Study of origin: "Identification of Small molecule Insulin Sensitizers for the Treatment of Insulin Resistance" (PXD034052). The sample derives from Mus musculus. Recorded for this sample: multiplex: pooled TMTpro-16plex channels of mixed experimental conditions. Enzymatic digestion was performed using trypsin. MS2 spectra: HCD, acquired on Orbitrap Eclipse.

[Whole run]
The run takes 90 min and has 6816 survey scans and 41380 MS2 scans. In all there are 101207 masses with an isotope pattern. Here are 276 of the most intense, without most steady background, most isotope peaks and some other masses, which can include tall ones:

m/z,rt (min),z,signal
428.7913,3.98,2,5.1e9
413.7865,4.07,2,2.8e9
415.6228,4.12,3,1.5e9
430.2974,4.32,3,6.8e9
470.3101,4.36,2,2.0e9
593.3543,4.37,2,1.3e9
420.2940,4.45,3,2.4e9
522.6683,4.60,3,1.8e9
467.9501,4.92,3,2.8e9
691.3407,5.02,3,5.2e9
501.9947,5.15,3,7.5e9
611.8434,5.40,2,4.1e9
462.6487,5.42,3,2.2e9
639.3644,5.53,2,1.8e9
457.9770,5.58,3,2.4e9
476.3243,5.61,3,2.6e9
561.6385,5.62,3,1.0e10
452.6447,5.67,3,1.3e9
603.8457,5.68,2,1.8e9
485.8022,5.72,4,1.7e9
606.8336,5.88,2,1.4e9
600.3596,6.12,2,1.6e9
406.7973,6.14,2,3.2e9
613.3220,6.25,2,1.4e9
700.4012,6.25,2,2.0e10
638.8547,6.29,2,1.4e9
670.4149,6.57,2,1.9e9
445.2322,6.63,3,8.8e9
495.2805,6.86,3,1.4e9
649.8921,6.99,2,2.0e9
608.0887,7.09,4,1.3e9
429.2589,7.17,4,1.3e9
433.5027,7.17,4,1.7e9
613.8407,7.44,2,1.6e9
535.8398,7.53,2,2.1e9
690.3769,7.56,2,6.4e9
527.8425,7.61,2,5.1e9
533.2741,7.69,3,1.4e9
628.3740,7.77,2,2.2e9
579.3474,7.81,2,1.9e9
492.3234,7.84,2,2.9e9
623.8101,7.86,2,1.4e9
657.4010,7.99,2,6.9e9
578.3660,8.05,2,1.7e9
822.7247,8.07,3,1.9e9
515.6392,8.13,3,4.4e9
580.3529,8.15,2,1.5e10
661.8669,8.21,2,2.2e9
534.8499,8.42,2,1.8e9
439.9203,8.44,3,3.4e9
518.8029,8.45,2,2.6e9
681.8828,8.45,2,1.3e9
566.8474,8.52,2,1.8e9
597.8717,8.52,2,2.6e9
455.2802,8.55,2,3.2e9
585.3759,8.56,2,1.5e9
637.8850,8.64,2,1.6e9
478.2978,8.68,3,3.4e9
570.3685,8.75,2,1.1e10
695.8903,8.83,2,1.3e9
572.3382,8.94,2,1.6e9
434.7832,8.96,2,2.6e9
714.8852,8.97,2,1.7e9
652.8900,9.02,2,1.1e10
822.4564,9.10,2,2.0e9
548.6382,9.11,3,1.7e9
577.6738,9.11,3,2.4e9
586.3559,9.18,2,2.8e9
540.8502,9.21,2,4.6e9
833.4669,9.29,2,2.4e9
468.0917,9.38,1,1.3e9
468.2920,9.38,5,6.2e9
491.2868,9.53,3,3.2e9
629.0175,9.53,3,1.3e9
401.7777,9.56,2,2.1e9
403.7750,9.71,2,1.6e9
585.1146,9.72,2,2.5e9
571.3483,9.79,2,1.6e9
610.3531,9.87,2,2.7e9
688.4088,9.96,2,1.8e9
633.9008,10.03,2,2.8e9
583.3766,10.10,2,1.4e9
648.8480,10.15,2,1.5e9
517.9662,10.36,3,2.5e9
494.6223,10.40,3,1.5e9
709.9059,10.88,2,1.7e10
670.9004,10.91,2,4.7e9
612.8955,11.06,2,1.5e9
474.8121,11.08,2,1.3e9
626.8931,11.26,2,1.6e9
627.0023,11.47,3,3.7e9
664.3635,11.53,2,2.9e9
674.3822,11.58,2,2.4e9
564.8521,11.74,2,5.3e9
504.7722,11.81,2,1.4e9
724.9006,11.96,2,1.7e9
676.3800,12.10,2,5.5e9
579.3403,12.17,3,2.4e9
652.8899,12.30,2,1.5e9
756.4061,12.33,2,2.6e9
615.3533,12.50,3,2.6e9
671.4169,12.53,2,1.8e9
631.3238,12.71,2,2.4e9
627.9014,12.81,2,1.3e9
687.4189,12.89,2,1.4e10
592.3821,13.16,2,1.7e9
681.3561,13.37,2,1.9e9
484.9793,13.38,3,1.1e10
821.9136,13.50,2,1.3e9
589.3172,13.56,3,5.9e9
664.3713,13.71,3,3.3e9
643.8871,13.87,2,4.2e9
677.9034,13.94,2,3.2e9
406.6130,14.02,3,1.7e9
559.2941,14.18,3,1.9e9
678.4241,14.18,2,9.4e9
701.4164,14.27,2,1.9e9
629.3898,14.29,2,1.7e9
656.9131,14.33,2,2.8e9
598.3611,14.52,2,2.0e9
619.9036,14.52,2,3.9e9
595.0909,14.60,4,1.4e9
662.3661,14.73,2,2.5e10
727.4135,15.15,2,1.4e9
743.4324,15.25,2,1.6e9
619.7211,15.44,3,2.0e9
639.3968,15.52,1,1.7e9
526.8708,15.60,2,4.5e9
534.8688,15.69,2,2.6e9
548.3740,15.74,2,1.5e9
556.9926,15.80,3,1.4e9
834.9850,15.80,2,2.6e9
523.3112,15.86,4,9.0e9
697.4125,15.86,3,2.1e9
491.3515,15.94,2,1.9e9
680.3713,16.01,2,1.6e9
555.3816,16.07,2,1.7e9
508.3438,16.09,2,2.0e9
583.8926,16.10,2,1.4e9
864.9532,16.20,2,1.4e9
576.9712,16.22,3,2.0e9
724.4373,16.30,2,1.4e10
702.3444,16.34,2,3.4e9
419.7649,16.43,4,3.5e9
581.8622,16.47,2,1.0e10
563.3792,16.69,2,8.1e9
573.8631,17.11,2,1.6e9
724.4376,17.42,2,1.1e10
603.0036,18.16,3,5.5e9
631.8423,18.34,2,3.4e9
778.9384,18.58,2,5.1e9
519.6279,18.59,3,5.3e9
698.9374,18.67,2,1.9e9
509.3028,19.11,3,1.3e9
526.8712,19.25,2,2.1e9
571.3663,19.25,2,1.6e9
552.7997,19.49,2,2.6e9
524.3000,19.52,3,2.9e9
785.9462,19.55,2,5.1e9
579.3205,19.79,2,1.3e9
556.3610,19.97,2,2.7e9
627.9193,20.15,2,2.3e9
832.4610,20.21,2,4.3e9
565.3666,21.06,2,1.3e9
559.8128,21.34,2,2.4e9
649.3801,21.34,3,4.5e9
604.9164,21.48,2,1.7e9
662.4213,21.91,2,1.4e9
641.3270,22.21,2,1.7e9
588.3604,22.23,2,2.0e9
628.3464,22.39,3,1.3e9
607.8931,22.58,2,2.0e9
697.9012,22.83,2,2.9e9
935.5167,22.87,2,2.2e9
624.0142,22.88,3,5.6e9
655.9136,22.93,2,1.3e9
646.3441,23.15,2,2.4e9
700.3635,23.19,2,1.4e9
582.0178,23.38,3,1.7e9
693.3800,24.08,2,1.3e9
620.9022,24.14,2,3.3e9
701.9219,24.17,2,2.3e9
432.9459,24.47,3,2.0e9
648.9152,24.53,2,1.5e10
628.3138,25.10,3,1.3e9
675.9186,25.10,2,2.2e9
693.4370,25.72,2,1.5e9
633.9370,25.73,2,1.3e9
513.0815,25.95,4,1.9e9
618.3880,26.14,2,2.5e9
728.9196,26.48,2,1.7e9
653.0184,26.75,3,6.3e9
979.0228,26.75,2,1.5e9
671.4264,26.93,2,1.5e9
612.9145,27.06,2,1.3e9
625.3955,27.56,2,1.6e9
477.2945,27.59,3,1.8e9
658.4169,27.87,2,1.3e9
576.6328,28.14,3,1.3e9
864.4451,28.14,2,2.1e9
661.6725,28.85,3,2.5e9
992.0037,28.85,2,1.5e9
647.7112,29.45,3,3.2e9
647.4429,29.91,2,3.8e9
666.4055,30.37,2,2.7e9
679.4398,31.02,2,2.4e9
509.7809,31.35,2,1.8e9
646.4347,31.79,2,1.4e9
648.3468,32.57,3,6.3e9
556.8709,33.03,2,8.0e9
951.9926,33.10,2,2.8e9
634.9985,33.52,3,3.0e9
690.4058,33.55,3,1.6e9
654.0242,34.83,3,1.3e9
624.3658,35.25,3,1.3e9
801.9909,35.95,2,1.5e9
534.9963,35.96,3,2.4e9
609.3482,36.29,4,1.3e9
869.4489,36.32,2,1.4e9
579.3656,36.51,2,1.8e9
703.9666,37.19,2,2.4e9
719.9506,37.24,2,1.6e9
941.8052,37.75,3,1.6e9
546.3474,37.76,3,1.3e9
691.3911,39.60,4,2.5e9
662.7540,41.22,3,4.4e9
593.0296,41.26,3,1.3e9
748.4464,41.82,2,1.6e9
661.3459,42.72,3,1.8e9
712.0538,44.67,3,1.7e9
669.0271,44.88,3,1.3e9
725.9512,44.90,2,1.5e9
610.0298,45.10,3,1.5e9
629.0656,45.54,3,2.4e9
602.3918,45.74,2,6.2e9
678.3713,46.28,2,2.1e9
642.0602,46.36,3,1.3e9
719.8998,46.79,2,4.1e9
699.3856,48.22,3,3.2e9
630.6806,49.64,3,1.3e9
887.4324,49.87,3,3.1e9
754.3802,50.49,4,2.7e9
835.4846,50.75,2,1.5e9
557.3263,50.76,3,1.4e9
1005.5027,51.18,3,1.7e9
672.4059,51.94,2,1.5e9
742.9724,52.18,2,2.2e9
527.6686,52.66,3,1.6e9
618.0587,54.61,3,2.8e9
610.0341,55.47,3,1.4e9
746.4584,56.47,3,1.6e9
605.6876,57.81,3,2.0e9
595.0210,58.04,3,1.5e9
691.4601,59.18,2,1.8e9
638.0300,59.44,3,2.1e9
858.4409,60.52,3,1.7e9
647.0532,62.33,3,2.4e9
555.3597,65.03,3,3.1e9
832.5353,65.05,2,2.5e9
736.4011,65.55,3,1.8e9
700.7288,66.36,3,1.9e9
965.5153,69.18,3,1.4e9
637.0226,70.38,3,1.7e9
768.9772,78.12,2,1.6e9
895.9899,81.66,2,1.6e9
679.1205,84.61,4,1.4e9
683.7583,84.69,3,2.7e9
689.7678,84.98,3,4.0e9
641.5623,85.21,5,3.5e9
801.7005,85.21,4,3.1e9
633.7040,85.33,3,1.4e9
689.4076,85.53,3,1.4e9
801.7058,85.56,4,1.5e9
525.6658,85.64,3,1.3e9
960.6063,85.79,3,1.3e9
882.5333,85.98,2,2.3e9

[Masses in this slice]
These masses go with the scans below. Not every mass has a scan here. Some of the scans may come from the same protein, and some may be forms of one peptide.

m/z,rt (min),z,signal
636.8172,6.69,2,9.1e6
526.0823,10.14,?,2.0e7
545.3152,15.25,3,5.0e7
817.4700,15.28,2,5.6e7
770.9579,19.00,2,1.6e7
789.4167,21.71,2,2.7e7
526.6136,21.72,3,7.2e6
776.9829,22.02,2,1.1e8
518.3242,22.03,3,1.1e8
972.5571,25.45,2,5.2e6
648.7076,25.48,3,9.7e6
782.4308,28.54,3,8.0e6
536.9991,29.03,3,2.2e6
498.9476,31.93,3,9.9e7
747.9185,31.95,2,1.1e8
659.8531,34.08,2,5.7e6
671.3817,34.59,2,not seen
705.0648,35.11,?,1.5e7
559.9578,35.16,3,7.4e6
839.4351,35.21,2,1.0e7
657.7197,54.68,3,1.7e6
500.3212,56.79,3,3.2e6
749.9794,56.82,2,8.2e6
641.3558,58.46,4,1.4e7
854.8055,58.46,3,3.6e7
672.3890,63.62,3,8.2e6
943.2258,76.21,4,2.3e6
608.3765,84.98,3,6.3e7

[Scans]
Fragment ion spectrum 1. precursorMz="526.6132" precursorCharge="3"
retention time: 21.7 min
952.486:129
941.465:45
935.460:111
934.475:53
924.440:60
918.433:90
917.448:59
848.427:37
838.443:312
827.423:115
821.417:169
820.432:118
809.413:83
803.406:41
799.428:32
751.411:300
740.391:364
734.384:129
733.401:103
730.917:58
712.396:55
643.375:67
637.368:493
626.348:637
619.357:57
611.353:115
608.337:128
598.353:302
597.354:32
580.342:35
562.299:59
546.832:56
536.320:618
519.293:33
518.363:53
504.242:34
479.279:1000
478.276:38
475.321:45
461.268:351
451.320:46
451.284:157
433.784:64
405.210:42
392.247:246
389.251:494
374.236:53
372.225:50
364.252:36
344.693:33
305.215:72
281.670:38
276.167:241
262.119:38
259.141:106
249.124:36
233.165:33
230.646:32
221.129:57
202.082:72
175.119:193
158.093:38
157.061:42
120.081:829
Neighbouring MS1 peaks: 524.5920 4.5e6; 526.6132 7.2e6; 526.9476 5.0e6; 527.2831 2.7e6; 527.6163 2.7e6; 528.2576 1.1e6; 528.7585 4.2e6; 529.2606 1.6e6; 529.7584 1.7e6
Peak assignments: 120.081 = immonium F, 158.093 = y1-NH3, 175.119 = y1, 202.082 = int NS, 221.129 = int TF-CO, 249.124 = int TF, 259.141 = y2-NH3, 262.119 = int FN, 276.167 = y2, 305.215 = cleaved tag, 364.252 = a1, 372.225 = y3-NH3, 389.251 = y3, 392.247 = b1, 451.284 = a2, 461.268 = b2-H2O, 479.279 = b2, 519.293 = y4-NH3, 536.320 = y4, 598.353 = a3, 608.337 = b3-H2O, 619.357 = y5-H2O, 626.348 = b3, 637.368 = y5, 712.396 = a4, 733.401 = y6-H2O, 734.384 = y6-NH3, 740.391 = b4, 751.411 = y6, 799.428 = a5, 809.413 = b5-H2O, 820.432 = y7-H2O, 821.417 = y7-NH3, 827.423 = b5, 838.443 = y7, 924.440 = b6-NH3, 934.475 = y8-H2O, 935.460 = y8-NH3, 941.465 = b6, 952.486 = y8
Candidate sequences:
* [+304.2071]-SSFNSNTFLTR 99%
Source protein: Ran GTPase-activating protein 1 (Rangap1, P46061)

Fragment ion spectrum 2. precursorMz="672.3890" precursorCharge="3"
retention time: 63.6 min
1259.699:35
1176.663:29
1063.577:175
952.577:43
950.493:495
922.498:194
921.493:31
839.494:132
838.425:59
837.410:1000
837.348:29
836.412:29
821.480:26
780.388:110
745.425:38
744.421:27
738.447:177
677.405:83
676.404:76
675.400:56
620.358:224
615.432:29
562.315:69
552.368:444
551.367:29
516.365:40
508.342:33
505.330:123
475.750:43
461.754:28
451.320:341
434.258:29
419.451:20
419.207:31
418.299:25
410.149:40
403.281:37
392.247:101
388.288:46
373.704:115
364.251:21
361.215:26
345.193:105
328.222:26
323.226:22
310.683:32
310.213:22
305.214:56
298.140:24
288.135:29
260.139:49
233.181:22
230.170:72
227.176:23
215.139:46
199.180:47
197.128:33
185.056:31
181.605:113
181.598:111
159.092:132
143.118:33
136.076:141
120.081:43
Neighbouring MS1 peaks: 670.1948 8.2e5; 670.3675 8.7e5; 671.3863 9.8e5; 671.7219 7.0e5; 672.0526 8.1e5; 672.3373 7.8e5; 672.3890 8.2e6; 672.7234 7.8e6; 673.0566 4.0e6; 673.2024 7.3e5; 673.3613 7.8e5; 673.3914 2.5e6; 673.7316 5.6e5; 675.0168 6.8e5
Peak assignments: 159.092 = immonium W, 197.128 = int IT-H2O, 199.180 = int IL-CO, 215.139 = int IT, 227.176 = int IL, 260.139 = int TW-CO, 288.135 = int TW, 305.214 = cleaved tag, 310.213 = int LIT-H2O, 328.222 = int LIT, 361.215 = y3-NH3²⁺, 364.251 = a1, 392.247 = b1, 451.320 = y1, 505.330 = b2, 552.368 = y2, 620.358 = b3, 738.447 = y3, 780.388 = b4, 821.480 = y4-H2O, 837.410 = b5, 839.494 = y4, 922.498 = a6, 950.493 = b6, 952.577 = y5, 1063.577 = b7, 1176.663 = b8, 1259.699 = b9-H2O
Candidate sequences:
* [+304.2071]-SLDC[+57.0215]GILITWTK[+304.2071] 99%
Source protein: Hexokinase-1 (Hk1, P17710)

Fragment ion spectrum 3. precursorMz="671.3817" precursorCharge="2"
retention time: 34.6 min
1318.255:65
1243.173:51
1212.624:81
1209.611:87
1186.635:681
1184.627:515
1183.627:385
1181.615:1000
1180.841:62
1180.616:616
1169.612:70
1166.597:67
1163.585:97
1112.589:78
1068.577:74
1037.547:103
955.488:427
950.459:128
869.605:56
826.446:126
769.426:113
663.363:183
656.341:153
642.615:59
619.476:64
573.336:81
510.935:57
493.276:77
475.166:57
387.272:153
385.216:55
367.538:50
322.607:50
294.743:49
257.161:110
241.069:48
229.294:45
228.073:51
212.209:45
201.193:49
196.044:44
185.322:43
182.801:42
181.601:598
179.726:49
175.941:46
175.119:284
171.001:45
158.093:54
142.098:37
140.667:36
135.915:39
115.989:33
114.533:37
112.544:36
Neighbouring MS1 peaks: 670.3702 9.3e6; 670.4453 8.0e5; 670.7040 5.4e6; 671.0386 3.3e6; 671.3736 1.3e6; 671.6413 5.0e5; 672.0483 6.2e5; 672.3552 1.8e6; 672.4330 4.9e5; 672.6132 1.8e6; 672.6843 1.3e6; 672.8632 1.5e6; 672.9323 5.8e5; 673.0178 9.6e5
Peak assignments: 158.093 = y1-NH3, 175.119 = y1, 257.161 = y2-NH3, 387.272 = y3, 493.276 = b2, 573.336 = y5, 656.341 = b3, 769.426 = b4, 826.446 = b5, 955.488 = b6, 1068.577 = b7
Candidate sequences:
* [+304.2071]-GMYLGEIVR 99%
Source protein: Hexokinase-1 (Hk1, P17710) (or a close relative)

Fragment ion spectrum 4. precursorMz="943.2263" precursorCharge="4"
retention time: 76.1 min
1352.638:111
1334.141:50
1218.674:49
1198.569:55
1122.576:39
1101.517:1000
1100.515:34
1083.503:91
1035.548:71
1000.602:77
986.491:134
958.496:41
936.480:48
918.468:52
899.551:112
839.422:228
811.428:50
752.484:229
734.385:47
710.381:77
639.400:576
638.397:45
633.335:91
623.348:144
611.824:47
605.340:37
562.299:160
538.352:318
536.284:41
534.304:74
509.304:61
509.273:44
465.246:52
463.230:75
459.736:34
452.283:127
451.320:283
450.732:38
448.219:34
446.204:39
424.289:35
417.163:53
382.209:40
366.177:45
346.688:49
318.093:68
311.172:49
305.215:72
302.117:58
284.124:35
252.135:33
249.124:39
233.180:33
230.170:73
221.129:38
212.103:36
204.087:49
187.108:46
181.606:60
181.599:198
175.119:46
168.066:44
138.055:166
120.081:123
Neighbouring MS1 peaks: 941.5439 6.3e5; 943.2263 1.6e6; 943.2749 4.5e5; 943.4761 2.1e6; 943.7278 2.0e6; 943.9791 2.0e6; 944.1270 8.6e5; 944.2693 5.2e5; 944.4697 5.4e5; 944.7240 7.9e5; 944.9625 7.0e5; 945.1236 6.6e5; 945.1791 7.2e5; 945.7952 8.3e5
Peak assignments: 120.081 = immonium F, 187.108 = int VS, 212.103 = int PN, 221.129 = int TF-CO, 249.124 = int TF, 252.135 = int PPG, 305.215 = cleaved tag, 311.172 = int PNV, 318.093 = int SDD, 366.177 = int PGPN, 382.209 = int PNVA, 417.163 = int VSDD, 424.289 = a1, 451.320 = y1, 452.283 = b1, 463.230 = int PPGPN, 465.246 = int PGPNV, 509.304 = b2, 536.284 = int PGPNVA, 538.352 = y2, 562.299 = int PPGPNV, 605.340 = b3-H2O, 623.348 = b3, 639.400 = y3, 710.381 = b4, 752.484 = y4, 811.428 = a5, 839.422 = b5, 899.551 = y5, 958.496 = a6, 986.491 = b6, 1000.602 = y6, 1083.503 = b7-H2O, 1101.517 = b7, 1198.569 = b8, 1218.674 = y8, 1352.638 = b10
Candidate sequences:
* [+304.2071]-FGNSEFDPPGPNVATTTVSDDVSMTFITSK[+304.2071] 99%
Source protein: Eukaryotic translation initiation factor 3 subunit G (Eif3g, Q9Z1D1)

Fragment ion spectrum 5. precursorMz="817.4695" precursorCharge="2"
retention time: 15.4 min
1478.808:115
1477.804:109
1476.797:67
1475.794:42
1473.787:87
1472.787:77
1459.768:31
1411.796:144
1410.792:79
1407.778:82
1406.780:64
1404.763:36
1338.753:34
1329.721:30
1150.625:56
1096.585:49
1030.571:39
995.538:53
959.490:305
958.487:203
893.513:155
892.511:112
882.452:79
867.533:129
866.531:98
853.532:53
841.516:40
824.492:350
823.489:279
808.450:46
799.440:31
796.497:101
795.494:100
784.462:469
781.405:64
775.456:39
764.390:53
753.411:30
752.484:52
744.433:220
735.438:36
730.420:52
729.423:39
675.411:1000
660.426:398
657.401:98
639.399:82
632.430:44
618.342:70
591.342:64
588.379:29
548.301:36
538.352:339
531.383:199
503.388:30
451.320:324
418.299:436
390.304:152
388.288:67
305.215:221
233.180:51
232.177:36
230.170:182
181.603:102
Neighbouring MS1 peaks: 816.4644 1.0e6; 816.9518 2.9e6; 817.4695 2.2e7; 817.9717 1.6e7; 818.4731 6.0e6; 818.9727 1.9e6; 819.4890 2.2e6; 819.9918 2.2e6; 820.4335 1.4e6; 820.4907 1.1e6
Peak assignments: 305.215 = cleaved tag, 451.320 = y1, 538.352 = y2, 618.342 = b3, 639.399 = y3, 752.484 = y4, 753.411 = a4, 781.405 = b4, 853.532 = y5, 882.452 = b5, 995.538 = b6, 1096.585 = b7
Candidate sequences:
* [+304.2071]-PSEYTLTSK[+304.2071] 90%
Source protein: Choline transporter-like protein 1 (Slc44a1, Q6X893)

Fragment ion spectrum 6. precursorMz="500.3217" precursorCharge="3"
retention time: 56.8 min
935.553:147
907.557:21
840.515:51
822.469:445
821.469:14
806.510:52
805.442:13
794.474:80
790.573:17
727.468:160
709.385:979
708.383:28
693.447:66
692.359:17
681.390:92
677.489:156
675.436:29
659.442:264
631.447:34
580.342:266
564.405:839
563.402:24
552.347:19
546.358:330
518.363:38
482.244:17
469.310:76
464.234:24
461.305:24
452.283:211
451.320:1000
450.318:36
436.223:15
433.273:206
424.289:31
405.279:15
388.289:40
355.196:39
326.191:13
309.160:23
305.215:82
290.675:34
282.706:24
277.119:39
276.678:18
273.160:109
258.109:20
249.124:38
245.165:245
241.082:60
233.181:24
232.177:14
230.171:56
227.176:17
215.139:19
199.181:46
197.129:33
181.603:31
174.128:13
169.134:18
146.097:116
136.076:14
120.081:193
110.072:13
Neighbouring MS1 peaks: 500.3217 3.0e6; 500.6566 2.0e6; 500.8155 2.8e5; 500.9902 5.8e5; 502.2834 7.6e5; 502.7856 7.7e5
Peak assignments: 120.081 = immonium F, 199.181 = int LL-CO, 227.176 = int LL, 258.109 = int QE, 282.706 = y2²⁺, 305.215 = cleaved tag, 424.289 = a1, 451.320 = y1, 452.283 = b1, 552.347 = a2, 564.405 = y2, 580.342 = b2, 677.489 = y3, 681.390 = a3, 692.359 = b3-NH3, 709.385 = b3, 790.573 = y4, 794.474 = a4, 805.442 = b4-NH3, 822.469 = b4, 907.557 = a5, 935.553 = b5
Candidate sequences:
* [+304.2071]-FQELLLK[+304.2071] 99%
Source protein: PIH1 domain-containing protein 1 (Pih1d1, Q9CQJ2)

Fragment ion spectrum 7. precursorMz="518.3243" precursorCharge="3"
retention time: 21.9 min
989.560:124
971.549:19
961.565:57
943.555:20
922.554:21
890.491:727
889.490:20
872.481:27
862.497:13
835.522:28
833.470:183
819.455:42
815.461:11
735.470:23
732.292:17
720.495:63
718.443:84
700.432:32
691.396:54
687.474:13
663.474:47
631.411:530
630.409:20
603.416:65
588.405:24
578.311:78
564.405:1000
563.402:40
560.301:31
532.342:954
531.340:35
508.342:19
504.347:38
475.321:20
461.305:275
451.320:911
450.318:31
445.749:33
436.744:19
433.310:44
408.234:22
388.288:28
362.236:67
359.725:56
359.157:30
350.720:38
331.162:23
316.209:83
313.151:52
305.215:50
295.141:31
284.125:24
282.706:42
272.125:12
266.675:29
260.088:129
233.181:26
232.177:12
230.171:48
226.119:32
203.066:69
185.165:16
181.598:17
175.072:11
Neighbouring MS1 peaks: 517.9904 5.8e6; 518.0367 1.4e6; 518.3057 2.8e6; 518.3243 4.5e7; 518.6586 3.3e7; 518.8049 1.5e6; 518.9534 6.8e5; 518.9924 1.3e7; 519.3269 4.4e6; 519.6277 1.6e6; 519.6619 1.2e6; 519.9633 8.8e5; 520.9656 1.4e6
Peak assignments: 175.072 = int SD-CO, 203.066 = int SD, 260.088 = int SDG, 272.125 = int DGV, 282.706 = y2²⁺, 305.215 = cleaved tag, 359.157 = int VSDG, 362.236 = b1, 433.310 = a2, 451.320 = y1, 461.305 = b2, 504.347 = a3, 532.342 = b3, 564.405 = y2, 603.416 = a4, 631.411 = b4, 663.474 = y3, 700.432 = b5-H2O, 718.443 = b5, 720.495 = y4, 815.461 = b6-H2O, 833.470 = b6, 835.522 = y5, 862.497 = a7, 872.481 = b7-H2O, 890.491 = b7, 922.554 = y6, 961.565 = a8, 971.549 = b8-H2O, 989.560 = b8
Candidate sequences:
* [+304.2071]-GVAVSDGVIK[+304.2071] 99%
Source protein: Cofilin-1 (Cfl1, P18760)

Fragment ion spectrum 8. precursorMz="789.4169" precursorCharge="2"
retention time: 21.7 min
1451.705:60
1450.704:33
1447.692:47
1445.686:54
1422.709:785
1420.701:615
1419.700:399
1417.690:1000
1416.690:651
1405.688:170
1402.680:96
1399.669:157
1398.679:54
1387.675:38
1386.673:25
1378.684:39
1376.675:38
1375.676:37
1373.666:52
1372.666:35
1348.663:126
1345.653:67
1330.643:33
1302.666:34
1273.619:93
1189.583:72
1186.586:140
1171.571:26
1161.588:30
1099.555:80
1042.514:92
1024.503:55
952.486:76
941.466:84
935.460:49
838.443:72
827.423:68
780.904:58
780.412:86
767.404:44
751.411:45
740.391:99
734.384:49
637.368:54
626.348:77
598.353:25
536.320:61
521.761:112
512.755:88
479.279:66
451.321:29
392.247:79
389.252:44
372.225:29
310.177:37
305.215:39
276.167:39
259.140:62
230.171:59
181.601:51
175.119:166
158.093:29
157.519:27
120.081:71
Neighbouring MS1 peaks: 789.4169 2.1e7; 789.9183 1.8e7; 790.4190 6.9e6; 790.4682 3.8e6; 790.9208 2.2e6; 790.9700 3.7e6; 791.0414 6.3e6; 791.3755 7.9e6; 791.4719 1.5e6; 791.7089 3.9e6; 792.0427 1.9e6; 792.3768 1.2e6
The same neutral mass as scan 1, in a different charge state and at about the same time. Recurring here: that scan's y1, y2, y3, y4, y5, y6, y7 and y8.
Peak assignments: 120.081 = immonium F, 158.093 = y1-NH3, 175.119 = y1, 259.140 = y2-NH3, 276.167 = y2, 305.215 = cleaved tag, 372.225 = y3-NH3, 389.252 = y3, 392.247 = b1, 479.279 = b2, 536.320 = y4, 598.353 = a3, 626.348 = b3, 637.368 = y5, 734.384 = y6-NH3, 740.391 = b4, 751.411 = y6, 780.412 = prec-H2O²⁺, 780.904 = prec-NH3²⁺, 827.423 = b5, 838.443 = y7, 935.460 = y8-NH3, 941.466 = b6, 952.486 = y8, 1024.503 = b7-H2O, 1042.514 = b7, 1099.555 = y9, 1161.588 = a8, 1171.571 = b8-H2O, 1186.586 = y10, 1189.583 = b8, 1302.666 = b9
Candidate sequences:
* [+304.2071]-SSFNSNTFLTR 99%
Source protein: Ran GTPase-activating protein 1 (Rangap1, P46061)

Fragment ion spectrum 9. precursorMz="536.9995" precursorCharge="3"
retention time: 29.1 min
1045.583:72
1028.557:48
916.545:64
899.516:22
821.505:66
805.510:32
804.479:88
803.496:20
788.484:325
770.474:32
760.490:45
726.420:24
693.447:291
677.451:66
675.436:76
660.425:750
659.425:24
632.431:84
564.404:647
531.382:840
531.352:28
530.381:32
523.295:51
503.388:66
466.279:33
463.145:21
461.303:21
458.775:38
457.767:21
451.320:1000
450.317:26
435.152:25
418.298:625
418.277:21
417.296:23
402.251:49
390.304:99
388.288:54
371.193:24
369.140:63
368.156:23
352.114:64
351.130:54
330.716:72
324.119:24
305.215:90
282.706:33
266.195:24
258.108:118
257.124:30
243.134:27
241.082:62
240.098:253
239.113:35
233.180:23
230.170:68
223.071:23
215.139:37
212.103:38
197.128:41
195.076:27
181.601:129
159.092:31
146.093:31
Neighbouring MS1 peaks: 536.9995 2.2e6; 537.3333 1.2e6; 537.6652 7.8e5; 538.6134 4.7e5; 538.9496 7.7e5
Peak assignments: 215.139 = int LE-CO, 240.098 = int EQ-H2O, 243.134 = int LE, 257.124 = int QQ, 258.108 = int EQ, 282.706 = y2²⁺, 305.215 = cleaved tag, 371.193 = int LEQ, 390.304 = a1, 402.251 = y4-H2O²⁺, 418.298 = b1, 451.320 = y1, 466.279 = y5-H2O²⁺, 503.388 = a2, 531.382 = b2, 564.404 = y2, 632.431 = a3, 660.425 = b3, 675.436 = y3-H2O, 693.447 = y3, 760.490 = a4, 770.474 = b4-H2O, 788.484 = b4, 803.496 = y4-H2O, 804.479 = y4-NH3, 821.505 = y4, 899.516 = b5-NH3, 916.545 = b5, 1028.557 = b6-NH3, 1045.583 = b6
Candidate sequences:
* [+304.2071]-LLEQQELK[+304.2071] 99%
Source protein: Nucleolar protein 10 (Nol10, Q5RJG1)

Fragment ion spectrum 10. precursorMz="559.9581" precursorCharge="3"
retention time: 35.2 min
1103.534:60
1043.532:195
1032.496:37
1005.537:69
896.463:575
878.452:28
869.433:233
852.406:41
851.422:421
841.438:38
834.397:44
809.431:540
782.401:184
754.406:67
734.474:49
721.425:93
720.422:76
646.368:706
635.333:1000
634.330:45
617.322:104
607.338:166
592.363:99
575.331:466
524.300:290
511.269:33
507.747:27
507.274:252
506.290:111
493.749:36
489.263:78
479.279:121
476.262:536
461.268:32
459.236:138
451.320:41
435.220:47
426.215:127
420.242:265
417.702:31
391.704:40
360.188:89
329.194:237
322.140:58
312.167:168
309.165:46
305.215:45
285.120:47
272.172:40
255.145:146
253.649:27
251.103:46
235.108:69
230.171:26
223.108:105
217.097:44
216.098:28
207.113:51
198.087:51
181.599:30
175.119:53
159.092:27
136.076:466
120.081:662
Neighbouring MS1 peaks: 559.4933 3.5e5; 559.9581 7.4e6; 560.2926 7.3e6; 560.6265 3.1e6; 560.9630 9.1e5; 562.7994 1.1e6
Peak assignments: 120.081 = immonium F, 136.076 = immonium Y, 175.119 = y1, 198.087 = int SQ-H2O, 207.113 = int FS-CO, 216.098 = int SQ, 217.097 = int FS-H2O, 223.108 = int SY-CO, 235.108 = int FS, 251.103 = int SY, 255.145 = y2-NH3, 272.172 = y2, 305.215 = cleaved tag, 312.167 = y3-NH3, 322.140 = int SYA, 329.194 = y3, 420.242 = b1, 459.236 = y4-NH3, 476.262 = y4, 479.279 = a2, 489.263 = b2-H2O, 507.274 = b2, 575.331 = y5, 607.338 = a3, 617.322 = b3-H2O, 635.333 = b3, 646.368 = y6, 754.406 = a4, 782.401 = b4, 809.431 = y7, 841.438 = a5, 851.422 = b5-H2O, 852.406 = b5-NH3, 869.433 = b5, 878.452 = y8-H2O, 896.463 = y8, 1032.496 = b6, 1043.532 = y9, 1103.534 = b7
Candidate sequences:
* [+304.2071]-DSQFSYAVFGPR 99%
Source protein: Immunoglobulin superfamily member 8 (Igsf8, Q8R366)

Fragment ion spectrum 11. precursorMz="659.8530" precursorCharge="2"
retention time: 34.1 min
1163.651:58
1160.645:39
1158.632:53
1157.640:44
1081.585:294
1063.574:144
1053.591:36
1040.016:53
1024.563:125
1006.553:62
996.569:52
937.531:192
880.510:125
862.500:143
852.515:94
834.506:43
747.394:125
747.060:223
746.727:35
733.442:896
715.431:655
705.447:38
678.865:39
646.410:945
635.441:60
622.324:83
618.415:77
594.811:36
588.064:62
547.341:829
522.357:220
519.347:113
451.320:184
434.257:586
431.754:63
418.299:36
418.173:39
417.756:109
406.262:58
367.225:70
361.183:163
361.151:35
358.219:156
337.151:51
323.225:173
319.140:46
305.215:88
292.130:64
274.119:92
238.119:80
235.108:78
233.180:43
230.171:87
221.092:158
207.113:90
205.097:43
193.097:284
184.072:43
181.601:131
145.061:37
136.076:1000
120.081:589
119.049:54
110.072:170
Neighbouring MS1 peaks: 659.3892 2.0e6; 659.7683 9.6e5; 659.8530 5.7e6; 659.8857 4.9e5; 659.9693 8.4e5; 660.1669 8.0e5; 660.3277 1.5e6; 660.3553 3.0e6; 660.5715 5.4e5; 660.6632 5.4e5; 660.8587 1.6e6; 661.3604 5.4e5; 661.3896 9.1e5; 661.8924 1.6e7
Peak assignments: none
Candidate sequences: no peptide assigned

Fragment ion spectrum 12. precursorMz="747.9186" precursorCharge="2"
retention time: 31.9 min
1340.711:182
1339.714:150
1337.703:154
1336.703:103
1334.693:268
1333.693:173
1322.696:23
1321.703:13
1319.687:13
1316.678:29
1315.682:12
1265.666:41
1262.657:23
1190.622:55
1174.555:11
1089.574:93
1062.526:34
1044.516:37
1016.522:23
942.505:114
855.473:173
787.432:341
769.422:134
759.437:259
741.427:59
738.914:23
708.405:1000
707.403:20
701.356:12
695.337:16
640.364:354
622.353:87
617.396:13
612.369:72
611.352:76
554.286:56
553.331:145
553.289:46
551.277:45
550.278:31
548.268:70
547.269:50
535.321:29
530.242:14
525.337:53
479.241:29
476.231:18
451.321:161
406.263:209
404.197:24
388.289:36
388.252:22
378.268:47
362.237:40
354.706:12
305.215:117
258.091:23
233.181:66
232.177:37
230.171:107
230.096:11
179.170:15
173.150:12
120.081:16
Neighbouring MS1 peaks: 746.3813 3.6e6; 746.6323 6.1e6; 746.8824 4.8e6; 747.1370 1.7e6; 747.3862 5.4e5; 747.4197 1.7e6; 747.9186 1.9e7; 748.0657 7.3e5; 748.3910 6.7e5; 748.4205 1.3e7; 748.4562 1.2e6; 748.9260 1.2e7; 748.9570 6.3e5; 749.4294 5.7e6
Peak assignments: 120.081 = immonium F, 230.096 = int PC[+57.0215]-CO, 258.091 = int PC[+57.0215], 305.215 = cleaved tag, 378.268 = a1, 406.263 = b1, 451.321 = y1, 525.337 = a2, 535.321 = b2-H2O, 553.331 = b2, 611.352 = y2, 612.369 = a3, 622.353 = b3-H2O, 640.364 = b3, 708.405 = y3, 738.914 = prec-H2O²⁺, 759.437 = a4, 769.422 = b4-H2O, 787.432 = b4, 855.473 = y4, 942.505 = y5, 1016.522 = a6, 1044.516 = b6, 1089.574 = y6
Candidate sequences:
* [+304.2071]-TFSFPC[+57.0215]K[+304.2071] 99%
Source protein: Hexokinase-1 (Hk1, P17710) (or a close relative)

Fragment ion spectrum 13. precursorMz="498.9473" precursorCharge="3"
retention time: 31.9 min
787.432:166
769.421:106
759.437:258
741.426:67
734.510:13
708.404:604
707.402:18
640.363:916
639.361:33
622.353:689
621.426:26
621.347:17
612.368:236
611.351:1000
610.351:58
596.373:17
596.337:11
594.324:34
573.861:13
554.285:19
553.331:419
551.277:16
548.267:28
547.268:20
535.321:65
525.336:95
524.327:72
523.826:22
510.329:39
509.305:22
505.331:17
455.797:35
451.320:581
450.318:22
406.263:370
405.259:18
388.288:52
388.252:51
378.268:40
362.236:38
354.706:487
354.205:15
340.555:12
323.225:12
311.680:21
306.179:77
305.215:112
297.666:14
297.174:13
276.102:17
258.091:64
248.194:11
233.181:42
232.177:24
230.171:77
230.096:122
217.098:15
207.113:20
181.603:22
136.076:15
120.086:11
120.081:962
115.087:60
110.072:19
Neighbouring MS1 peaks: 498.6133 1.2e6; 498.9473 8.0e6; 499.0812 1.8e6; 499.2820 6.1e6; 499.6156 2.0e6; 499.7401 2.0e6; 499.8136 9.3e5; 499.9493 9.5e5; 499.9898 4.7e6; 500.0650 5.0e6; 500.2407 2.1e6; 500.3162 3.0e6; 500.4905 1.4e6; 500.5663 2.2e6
The same neutral mass as scan 12, at another charge and at about the same time. Shared peaks include that scan's b1, b2, b3, b4, y1, y2 and y3.
Peak assignments: 120.081 = immonium F, 230.096 = int PC[+57.0215]-CO, 258.091 = int PC[+57.0215], 297.666 = y2-NH3²⁺, 305.215 = cleaved tag, 306.179 = y2²⁺, 354.706 = y3²⁺, 378.268 = a1, 406.263 = b1, 451.320 = y1, 525.336 = a2, 535.321 = b2-H2O, 553.331 = b2, 594.324 = y2-NH3, 611.351 = y2, 612.368 = a3, 622.353 = b3-H2O, 640.363 = b3, 708.404 = y3, 759.437 = a4, 769.421 = b4-H2O, 787.432 = b4
Candidate sequences:
* [+304.2071]-TFSFPC[+57.0215]K[+304.2071] 99%
Source protein: Hexokinase-1 (Hk1, P17710) (or a close relative)

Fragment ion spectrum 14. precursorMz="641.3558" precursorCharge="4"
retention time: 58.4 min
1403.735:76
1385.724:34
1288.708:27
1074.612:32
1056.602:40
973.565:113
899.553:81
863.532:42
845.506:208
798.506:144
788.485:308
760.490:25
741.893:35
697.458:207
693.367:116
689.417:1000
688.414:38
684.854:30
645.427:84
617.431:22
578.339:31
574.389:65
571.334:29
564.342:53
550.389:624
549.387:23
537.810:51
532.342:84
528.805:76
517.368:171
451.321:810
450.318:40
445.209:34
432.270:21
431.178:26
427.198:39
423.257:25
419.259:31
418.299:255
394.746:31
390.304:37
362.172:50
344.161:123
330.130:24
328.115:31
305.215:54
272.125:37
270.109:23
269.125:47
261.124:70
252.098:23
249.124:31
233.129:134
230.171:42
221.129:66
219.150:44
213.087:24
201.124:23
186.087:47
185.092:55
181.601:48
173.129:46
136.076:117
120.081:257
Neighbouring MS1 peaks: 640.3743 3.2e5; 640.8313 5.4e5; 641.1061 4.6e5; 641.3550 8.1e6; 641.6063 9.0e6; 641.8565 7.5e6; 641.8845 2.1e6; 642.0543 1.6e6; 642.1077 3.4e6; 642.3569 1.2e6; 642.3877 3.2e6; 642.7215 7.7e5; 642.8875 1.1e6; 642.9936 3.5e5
Peak assignments: 120.081 = immonium F, 136.076 = immonium Y, 173.129 = int TV-CO, 185.092 = int DP-CO, 186.087 = int GQ, 201.124 = int TV, 213.087 = int DP, 221.129 = int TF-CO, 233.129 = int PY-CO, 249.124 = int TF, 261.124 = int PY, 272.125 = int VGD, 305.215 = cleaved tag, 328.115 = int DDP, 330.130 = int VDD, 344.161 = int PYT-H2O, 362.172 = int PYT, 390.304 = a1, 418.299 = b1, 431.178 = int TVDD, 451.321 = y1, 517.368 = b2, 550.389 = y2, 571.334 = y7-H2O²⁺, 574.389 = b3, 689.417 = b4, 697.458 = y3, 760.490 = a5, 788.485 = b5, 798.506 = y4, 845.506 = b6, 899.553 = y5, 973.565 = b7, 1056.602 = b8-H2O, 1074.612 = b8, 1288.708 = b10, 1385.724 = b11-H2O, 1403.735 = b11
Candidate sequences:
* [+304.2071]-LVGDVGQTVDDPYTTFVK[+304.2071] 99%
Source protein: Cofilin-1 (Cfl1, P18760)

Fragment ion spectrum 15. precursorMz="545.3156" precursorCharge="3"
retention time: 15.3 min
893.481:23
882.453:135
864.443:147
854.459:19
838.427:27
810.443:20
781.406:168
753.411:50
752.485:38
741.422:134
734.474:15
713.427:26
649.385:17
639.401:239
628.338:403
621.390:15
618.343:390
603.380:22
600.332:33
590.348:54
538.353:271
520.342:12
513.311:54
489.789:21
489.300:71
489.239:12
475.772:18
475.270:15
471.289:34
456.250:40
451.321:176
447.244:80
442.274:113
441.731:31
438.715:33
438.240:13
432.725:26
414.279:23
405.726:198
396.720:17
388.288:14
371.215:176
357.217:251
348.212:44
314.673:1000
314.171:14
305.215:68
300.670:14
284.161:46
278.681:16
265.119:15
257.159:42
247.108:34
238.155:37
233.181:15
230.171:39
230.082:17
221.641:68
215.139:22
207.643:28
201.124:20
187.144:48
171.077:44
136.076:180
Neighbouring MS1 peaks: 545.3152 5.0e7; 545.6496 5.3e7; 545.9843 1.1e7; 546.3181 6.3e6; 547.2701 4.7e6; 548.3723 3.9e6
Same neutral mass as scan 5, at another charge and at about the same time. The peaks in common include that scan's b3, b4, b5, y1, y2, y3 and y4.
Peak assignments: 136.076 = immonium Y, 305.215 = cleaved tag, 451.321 = y1, 471.289 = b2-H2O, 489.300 = b2, 520.342 = y2-H2O, 538.353 = y2, 590.348 = a3, 600.332 = b3-H2O, 618.343 = b3, 621.390 = y3-H2O, 639.401 = y3, 734.474 = y4-H2O, 752.485 = y4, 753.411 = a4, 781.406 = b4, 854.459 = a5, 864.443 = b5-H2O, 882.453 = b5
Candidate sequences:
* [+304.2071]-PSEYTLTSK[+304.2071] 99%
Source protein: Choline transporter-like protein 1 (Slc44a1, Q6X893)

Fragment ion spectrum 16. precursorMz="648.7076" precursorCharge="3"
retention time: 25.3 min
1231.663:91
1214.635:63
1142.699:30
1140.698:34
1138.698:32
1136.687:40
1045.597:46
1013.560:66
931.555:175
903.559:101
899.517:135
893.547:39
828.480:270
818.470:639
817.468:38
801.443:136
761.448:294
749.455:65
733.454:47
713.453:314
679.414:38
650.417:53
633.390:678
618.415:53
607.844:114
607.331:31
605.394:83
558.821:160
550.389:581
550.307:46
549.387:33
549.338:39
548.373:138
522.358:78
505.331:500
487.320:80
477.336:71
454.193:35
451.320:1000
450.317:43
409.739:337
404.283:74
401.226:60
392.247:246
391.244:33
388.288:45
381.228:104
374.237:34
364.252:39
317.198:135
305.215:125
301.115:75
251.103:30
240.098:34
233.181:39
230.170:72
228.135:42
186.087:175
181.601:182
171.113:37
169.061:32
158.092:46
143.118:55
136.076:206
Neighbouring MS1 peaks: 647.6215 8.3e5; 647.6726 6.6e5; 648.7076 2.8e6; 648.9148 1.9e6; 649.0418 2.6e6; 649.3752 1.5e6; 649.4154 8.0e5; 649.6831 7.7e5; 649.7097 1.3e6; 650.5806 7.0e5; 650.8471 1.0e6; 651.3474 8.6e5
Peak assignments: 136.076 = immonium Y, 143.118 = int GL-CO, 158.092 = int QG-CO, 171.113 = int GL, 186.087 = int QG, 228.135 = int LN, 301.115 = int NAD, 305.215 = cleaved tag, 364.252 = a1, 392.247 = b1, 451.320 = y1, 477.336 = a2, 487.320 = b2-H2O, 505.331 = b2, 550.389 = y2, 605.394 = a3, 633.390 = b3, 713.453 = y3, 733.454 = a4, 761.448 = b4, 801.443 = b5-NH3, 818.470 = b5, 828.480 = y4, 899.517 = y5, 903.559 = a6, 931.555 = b6, 1013.560 = y6, 1045.597 = b7, 1214.635 = b9-NH3, 1231.663 = b9
Candidate sequences:
* [+304.2071]-SIQQGLNADYVK[+304.2071] 99%
Source protein: CD99 antigen-like protein 2 (Cd99l2, Q8BIF0)

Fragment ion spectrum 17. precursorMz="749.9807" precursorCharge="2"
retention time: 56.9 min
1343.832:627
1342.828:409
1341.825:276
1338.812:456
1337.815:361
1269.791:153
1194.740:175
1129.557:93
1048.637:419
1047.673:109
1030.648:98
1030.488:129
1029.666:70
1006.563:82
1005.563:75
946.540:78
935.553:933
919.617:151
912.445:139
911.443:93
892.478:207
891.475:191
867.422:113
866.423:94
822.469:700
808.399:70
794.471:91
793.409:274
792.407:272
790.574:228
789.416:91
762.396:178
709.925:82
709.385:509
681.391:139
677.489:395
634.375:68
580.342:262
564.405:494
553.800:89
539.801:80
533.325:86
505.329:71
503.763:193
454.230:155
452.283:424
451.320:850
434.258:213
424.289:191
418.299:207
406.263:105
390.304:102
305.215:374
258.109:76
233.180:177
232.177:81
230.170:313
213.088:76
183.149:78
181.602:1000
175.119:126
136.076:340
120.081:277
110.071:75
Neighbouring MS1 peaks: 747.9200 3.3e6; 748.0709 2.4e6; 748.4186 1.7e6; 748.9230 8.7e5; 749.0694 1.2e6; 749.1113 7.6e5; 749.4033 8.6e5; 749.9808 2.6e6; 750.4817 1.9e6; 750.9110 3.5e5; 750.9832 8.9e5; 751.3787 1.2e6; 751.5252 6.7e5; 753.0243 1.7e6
Same neutral mass as scan 6, at another charge and at about the same time. Recurring here: that scan's b2, b3, b4, b5, y1, y2, y3 and y4.
Peak assignments: 120.081 = immonium F, 258.109 = int QE, 305.215 = cleaved tag, 424.289 = a1, 451.320 = y1, 452.283 = b1, 564.405 = y2, 580.342 = b2, 677.489 = y3, 681.391 = a3, 709.385 = b3, 790.574 = y4, 794.471 = a4, 822.469 = b4, 919.617 = y5, 935.553 = b5, 1029.666 = y6-H2O, 1030.648 = y6-NH3, 1047.673 = y6, 1048.637 = b6
Candidate sequences:
* [+304.2071]-FQELLLK[+304.2071] 99%
Source protein: PIH1 domain-containing protein 1 (Pih1d1, Q9CQJ2)

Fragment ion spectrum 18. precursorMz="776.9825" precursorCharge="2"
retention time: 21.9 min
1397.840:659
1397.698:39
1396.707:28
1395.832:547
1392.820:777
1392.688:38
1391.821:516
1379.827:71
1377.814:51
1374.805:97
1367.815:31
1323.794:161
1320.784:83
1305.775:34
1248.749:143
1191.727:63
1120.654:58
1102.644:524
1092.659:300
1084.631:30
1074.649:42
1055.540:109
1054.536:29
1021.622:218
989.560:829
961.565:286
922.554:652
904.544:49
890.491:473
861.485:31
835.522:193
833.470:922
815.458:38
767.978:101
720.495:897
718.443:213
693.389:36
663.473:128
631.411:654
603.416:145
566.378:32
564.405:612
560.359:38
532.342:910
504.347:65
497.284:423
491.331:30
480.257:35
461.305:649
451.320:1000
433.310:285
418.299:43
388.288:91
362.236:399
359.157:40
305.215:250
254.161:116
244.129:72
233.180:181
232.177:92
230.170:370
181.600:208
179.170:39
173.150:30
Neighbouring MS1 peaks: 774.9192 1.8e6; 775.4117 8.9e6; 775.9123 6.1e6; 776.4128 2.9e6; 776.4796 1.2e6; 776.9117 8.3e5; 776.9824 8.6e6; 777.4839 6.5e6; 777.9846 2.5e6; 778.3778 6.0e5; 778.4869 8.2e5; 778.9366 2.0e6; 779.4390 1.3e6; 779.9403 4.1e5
The same neutral mass as scan 7, at another charge and at about the same time. Recurring here: scan 7's b7, b8, y1, y2, y3, y4, y5 and y6.
Peak assignments: 305.215 = cleaved tag, 359.157 = int VSDG, 362.236 = b1, 433.310 = a2, 451.320 = y1, 461.305 = b2, 504.347 = a3, 532.342 = b3, 564.405 = y2, 603.416 = a4, 631.411 = b4, 663.473 = y3, 718.443 = b5, 720.495 = y4, 767.978 = prec-H2O²⁺, 815.458 = b6-H2O, 833.470 = b6, 835.522 = y5, 890.491 = b7, 904.544 = y6-H2O, 922.554 = y6, 961.565 = a8, 989.560 = b8, 1021.622 = y7, 1074.649 = y8-H2O, 1084.631 = b9-H2O, 1092.659 = y8, 1102.644 = b9, 1191.727 = y9
Candidate sequences:
* [+304.2071]-GVAVSDGVIK[+304.2071] 99%
Source protein: Cofilin-1 (Cfl1, P18760)

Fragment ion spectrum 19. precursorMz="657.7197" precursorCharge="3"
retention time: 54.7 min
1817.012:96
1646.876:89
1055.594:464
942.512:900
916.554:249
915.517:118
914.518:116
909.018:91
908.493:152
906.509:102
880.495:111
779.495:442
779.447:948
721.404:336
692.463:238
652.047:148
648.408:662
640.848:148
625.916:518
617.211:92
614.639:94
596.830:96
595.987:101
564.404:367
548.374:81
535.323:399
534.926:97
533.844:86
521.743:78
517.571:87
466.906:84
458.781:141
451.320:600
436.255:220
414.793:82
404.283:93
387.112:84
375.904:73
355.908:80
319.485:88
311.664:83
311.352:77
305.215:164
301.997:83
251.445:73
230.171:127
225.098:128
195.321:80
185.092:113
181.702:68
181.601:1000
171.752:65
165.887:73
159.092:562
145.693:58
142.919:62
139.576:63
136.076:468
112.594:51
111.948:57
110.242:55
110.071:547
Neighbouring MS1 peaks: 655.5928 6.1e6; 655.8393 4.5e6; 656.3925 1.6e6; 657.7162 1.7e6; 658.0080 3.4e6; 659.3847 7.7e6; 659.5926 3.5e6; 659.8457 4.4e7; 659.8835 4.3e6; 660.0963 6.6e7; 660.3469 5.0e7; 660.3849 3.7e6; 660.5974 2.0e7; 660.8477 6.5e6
Peak assignments: 110.071 = immonium H, 136.076 = immonium Y, 225.098 = int HS, 305.215 = cleaved tag, 436.255 = b1, 451.320 = y1, 458.781 = y5²⁺, 535.323 = b2, 564.404 = y2, 596.830 = b7²⁺, 648.408 = b3, 652.047 = prec-NH3³⁺, 692.463 = y3, 779.447 = b4, 779.495 = y4, 914.518 = a5, 915.517 = a5 13C, 916.554 = y5, 942.512 = b5, 1055.594 = b6
Candidate sequences:
* [+304.2071]-MVLMYIHSQLK[+304.2071] 99%
Source protein: Choline transporter-like protein 1 (Slc44a1, Q6X893)

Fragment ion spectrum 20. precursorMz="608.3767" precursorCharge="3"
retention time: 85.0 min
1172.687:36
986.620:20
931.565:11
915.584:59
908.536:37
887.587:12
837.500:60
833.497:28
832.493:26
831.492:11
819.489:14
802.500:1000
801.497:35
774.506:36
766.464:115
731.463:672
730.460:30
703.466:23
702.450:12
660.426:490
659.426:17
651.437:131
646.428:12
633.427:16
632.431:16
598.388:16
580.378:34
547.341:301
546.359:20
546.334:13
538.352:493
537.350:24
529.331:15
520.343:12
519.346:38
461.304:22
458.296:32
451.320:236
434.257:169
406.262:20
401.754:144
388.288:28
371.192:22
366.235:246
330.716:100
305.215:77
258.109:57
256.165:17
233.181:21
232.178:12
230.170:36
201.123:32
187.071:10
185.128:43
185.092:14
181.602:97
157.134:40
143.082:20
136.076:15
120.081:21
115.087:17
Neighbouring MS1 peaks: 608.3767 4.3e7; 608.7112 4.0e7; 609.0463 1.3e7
Peak assignments: 115.087 = int AA-CO, 143.082 = int AA, 157.134 = int LA-CO, 185.128 = int LA, 187.071 = int AD, 201.123 = int LS, 256.165 = int LAA, 258.109 = int AAD, 305.215 = cleaved tag, 371.192 = int IAAD, 406.262 = a1, 434.257 = b1, 451.320 = y1, 519.346 = a2, 520.343 = y2-H2O, 529.331 = b2-H2O, 538.352 = y2, 547.341 = b2, 632.431 = a3, 633.427 = y3-H2O, 651.437 = y3, 660.426 = b3, 703.466 = a4, 731.463 = b4, 766.464 = y4, 774.506 = a5, 802.500 = b5, 819.489 = y5-H2O, 837.500 = y5, 887.587 = a6, 908.536 = y6, 915.584 = b6, 986.620 = b7, 1172.687 = b9
Candidate sequences:
* [+304.2071]-EILAAIAADLSK[+304.2071] 99%
Source protein: Aldehyde dehydrogenase family 3 member A2 (Aldh3a2, P47740)

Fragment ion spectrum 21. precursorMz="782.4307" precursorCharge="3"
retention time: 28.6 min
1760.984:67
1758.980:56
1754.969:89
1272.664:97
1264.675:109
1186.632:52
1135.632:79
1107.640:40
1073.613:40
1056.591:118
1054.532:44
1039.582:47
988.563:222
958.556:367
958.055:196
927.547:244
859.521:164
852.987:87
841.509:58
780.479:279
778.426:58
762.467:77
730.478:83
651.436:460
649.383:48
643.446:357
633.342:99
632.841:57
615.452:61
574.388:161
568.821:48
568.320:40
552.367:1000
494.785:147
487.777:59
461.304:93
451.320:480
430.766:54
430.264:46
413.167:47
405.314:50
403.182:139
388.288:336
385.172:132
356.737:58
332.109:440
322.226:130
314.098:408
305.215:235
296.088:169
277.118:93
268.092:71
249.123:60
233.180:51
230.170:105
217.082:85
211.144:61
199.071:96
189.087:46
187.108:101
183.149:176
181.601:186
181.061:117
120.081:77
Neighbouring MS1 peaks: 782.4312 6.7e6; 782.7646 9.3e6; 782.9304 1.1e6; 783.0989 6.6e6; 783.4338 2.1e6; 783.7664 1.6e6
Peak assignments: 120.081 = immonium F, 183.149 = int PL-CO, 189.087 = a2, 199.071 = b2-H2O, 211.144 = int PL, 217.082 = b2, 249.123 = int EF-CO, 277.118 = int EF, 305.215 = cleaved tag, 314.098 = b3-H2O, 332.109 = b3, 413.167 = b4-H2O, 451.320 = y1, 552.367 = y2, 643.446 = int PLK[+304.2071], 649.383 = int K[+304.2071]SE, 651.436 = y3, 730.478 = int PLK[+304.2071]S, 762.467 = y4-H2O, 778.426 = int K[+304.2071]SEE, 780.479 = y4, 852.987 = y9²⁺, 859.521 = int PLK[+304.2071]SE, 927.547 = y5, 958.055 = y11²⁺, 958.556 = y11²⁺ 13C, 988.563 = int PLK[+304.2071]SEE, 1056.591 = y6, 1073.613 = b7, 1272.664 = y8
Candidate sequences:
* ESDVPLK[+304.2071]SEEFEVTK[+304.2071] 99%
Source protein: Myeloid-derived growth factor (Mydgf, Q9CPT4)

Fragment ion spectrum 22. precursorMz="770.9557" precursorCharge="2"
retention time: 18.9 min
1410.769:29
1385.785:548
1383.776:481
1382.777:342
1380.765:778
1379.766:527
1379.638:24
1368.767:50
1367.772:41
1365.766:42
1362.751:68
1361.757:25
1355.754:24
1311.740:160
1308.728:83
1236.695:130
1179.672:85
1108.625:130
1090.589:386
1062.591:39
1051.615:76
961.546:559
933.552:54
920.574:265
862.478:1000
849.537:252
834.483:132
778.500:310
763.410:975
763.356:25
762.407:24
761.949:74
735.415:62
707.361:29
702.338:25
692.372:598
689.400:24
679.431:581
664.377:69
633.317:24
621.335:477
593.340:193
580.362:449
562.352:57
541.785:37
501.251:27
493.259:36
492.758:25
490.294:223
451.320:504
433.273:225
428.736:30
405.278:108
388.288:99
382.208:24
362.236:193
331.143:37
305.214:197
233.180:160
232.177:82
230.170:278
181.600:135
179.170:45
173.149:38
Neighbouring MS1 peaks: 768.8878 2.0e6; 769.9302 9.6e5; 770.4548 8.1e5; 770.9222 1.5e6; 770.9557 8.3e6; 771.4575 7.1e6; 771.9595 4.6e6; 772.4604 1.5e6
Peak assignments: 305.214 = cleaved tag, 331.143 = int AGMA, 362.236 = b1, 405.278 = a2, 433.273 = b2, 451.320 = y1, 490.294 = b3, 562.352 = y2-H2O, 580.362 = y2, 593.340 = a4, 621.335 = b4, 664.377 = a5, 679.431 = y3, 692.372 = b5, 735.415 = a6, 761.949 = prec-H2O²⁺, 763.410 = b6, 778.500 = y4, 834.483 = a7, 849.537 = y5, 862.478 = b7, 920.574 = y6, 933.552 = a8, 961.546 = b8, 1051.615 = y7, 1062.591 = a9, 1090.589 = b9, 1179.672 = y9
Candidate sequences:
* [+304.2071]-GAGMAAVVEK[+304.2071] 99%
Source protein: Hexokinase-1 (Hk1, P17710)

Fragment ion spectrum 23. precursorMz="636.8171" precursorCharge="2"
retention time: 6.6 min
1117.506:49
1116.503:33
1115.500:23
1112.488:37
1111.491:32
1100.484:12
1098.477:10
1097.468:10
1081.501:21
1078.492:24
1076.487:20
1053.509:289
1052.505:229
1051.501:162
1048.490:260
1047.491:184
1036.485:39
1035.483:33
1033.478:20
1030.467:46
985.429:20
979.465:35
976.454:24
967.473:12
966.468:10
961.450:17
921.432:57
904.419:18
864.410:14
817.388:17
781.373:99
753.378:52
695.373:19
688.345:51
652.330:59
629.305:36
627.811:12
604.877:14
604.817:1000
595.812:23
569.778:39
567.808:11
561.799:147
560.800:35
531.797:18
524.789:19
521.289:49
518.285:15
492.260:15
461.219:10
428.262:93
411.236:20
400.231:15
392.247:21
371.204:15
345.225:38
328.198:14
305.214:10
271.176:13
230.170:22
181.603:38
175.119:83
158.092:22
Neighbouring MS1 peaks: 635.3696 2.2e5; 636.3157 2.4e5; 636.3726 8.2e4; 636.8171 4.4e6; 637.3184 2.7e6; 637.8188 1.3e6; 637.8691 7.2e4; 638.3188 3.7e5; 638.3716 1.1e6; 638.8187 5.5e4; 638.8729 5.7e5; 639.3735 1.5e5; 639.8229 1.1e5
Peak assignments: 158.092 = y1-NH3, 175.119 = y1, 271.176 = y2-NH3, 305.214 = cleaved tag, 328.198 = y3-NH3, 345.225 = y3, 392.247 = b1, 428.262 = y4-CH4SO, 492.260 = y4, 521.289 = b2, 604.817 = prec-CH4SO²⁺, 627.811 = prec-H2O²⁺, 652.330 = b3, 688.345 = y6-CH4SO, 753.378 = a4, 781.373 = b4, 817.388 = y7-CH4SO, 864.410 = b5-CH4SO, 921.432 = b6-CH4SO, 985.429 = b6
Candidate sequences:
* [+304.2071]-SEMEM[+15.9949]GLR 90%
Source protein: Hexokinase-1 (Hk1, P17710)

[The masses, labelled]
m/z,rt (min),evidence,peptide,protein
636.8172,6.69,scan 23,[+304.2071]-SEMEM[+15.9949]GLR,Hk1
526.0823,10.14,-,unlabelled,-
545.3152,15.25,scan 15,[+304.2071]-PSEYTLTSK[+304.2071],Slc44a1
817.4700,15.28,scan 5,[+304.2071]-PSEYTLTSK[+304.2071],Slc44a1
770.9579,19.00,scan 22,[+304.2071]-GAGMAAVVEK[+304.2071],Hk1
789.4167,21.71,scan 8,[+304.2071]-SSFNSNTFLTR,Rangap1
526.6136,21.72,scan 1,[+304.2071]-SSFNSNTFLTR,Rangap1
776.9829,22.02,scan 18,[+304.2071]-GVAVSDGVIK[+304.2071],Cfl1
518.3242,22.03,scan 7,[+304.2071]-GVAVSDGVIK[+304.2071],Cfl1
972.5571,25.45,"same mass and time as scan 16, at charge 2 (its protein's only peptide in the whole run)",[+304.2071]-SIQQGLNADYVK[+304.2071],Cd99l2 (rests on one peptide)
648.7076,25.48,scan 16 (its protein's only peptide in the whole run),[+304.2071]-SIQQGLNADYVK[+304.2071],Cd99l2 (rests on one peptide)
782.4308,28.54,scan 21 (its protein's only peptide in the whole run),ESDVPLK[+304.2071]SEEFEVTK[+304.2071],Mydgf (rests on one peptide)
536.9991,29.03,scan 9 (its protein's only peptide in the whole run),[+304.2071]-LLEQQELK[+304.2071],Nol10 (rests on one peptide)
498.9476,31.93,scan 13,[+304.2071]-TFSFPC[+57.0215]K[+304.2071],Hk1 (or a close relative)
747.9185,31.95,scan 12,[+304.2071]-TFSFPC[+57.0215]K[+304.2071],Hk1 (or a close relative)
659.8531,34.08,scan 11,unlabelled,-
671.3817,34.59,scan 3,[+304.2071]-GMYLGEIVR,Hk1 (or a close relative)
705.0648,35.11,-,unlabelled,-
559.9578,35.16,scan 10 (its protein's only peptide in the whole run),[+304.2071]-DSQFSYAVFGPR,Igsf8 (rests on one peptide)
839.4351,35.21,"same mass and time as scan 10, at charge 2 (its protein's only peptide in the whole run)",[+304.2071]-DSQFSYAVFGPR,Igsf8 (rests on one peptide)
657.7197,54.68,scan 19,[+304.2071]-MVLMYIHSQLK[+304.2071],Slc44a1
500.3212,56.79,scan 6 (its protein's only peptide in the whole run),[+304.2071]-FQELLLK[+304.2071],Pih1d1 (rests on one peptide)
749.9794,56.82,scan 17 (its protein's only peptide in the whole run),[+304.2071]-FQELLLK[+304.2071],Pih1d1 (rests on one peptide)
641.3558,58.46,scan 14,[+304.2071]-LVGDVGQTVDDPYTTFVK[+304.2071],Cfl1
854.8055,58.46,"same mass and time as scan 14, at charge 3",[+304.2071]-LVGDVGQTVDDPYTTFVK[+304.2071],Cfl1
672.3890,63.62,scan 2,[+304.2071]-SLDC[+57.0215]GILITWTK[+304.2071],Hk1
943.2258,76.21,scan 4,[+304.2071]-FGNSEFDPPGPNVATTTVSDDVSMTFITSK[+304.2071],Eif3g
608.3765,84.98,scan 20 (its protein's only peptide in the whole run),[+304.2071]-EILAAIAADLSK[+304.2071],Aldh3a2 (rests on one peptide)

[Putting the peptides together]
- Scans 2, 3, 12, 13, 22 and 23: 5 peptides of Hexokinase-1 (Hk1, P17710). These scans cover residues 549-556, 657-663, 666-677, 803-811 and 891-900 of its 974 residues. 2 of the peptides could also come from a close relative.
- Scans 5, 15 and 19: 2 peptides of Choline transporter-like protein 1 (Slc44a1, Q6X893). These scans cover residues 145-153 and 457-467 of its 653 residues.
- Scans 7, 14 and 18: 2 peptides of Cofilin-1 (Cfl1, P18760). These scans cover residues 4-13 and 56-73 of its 166 residues.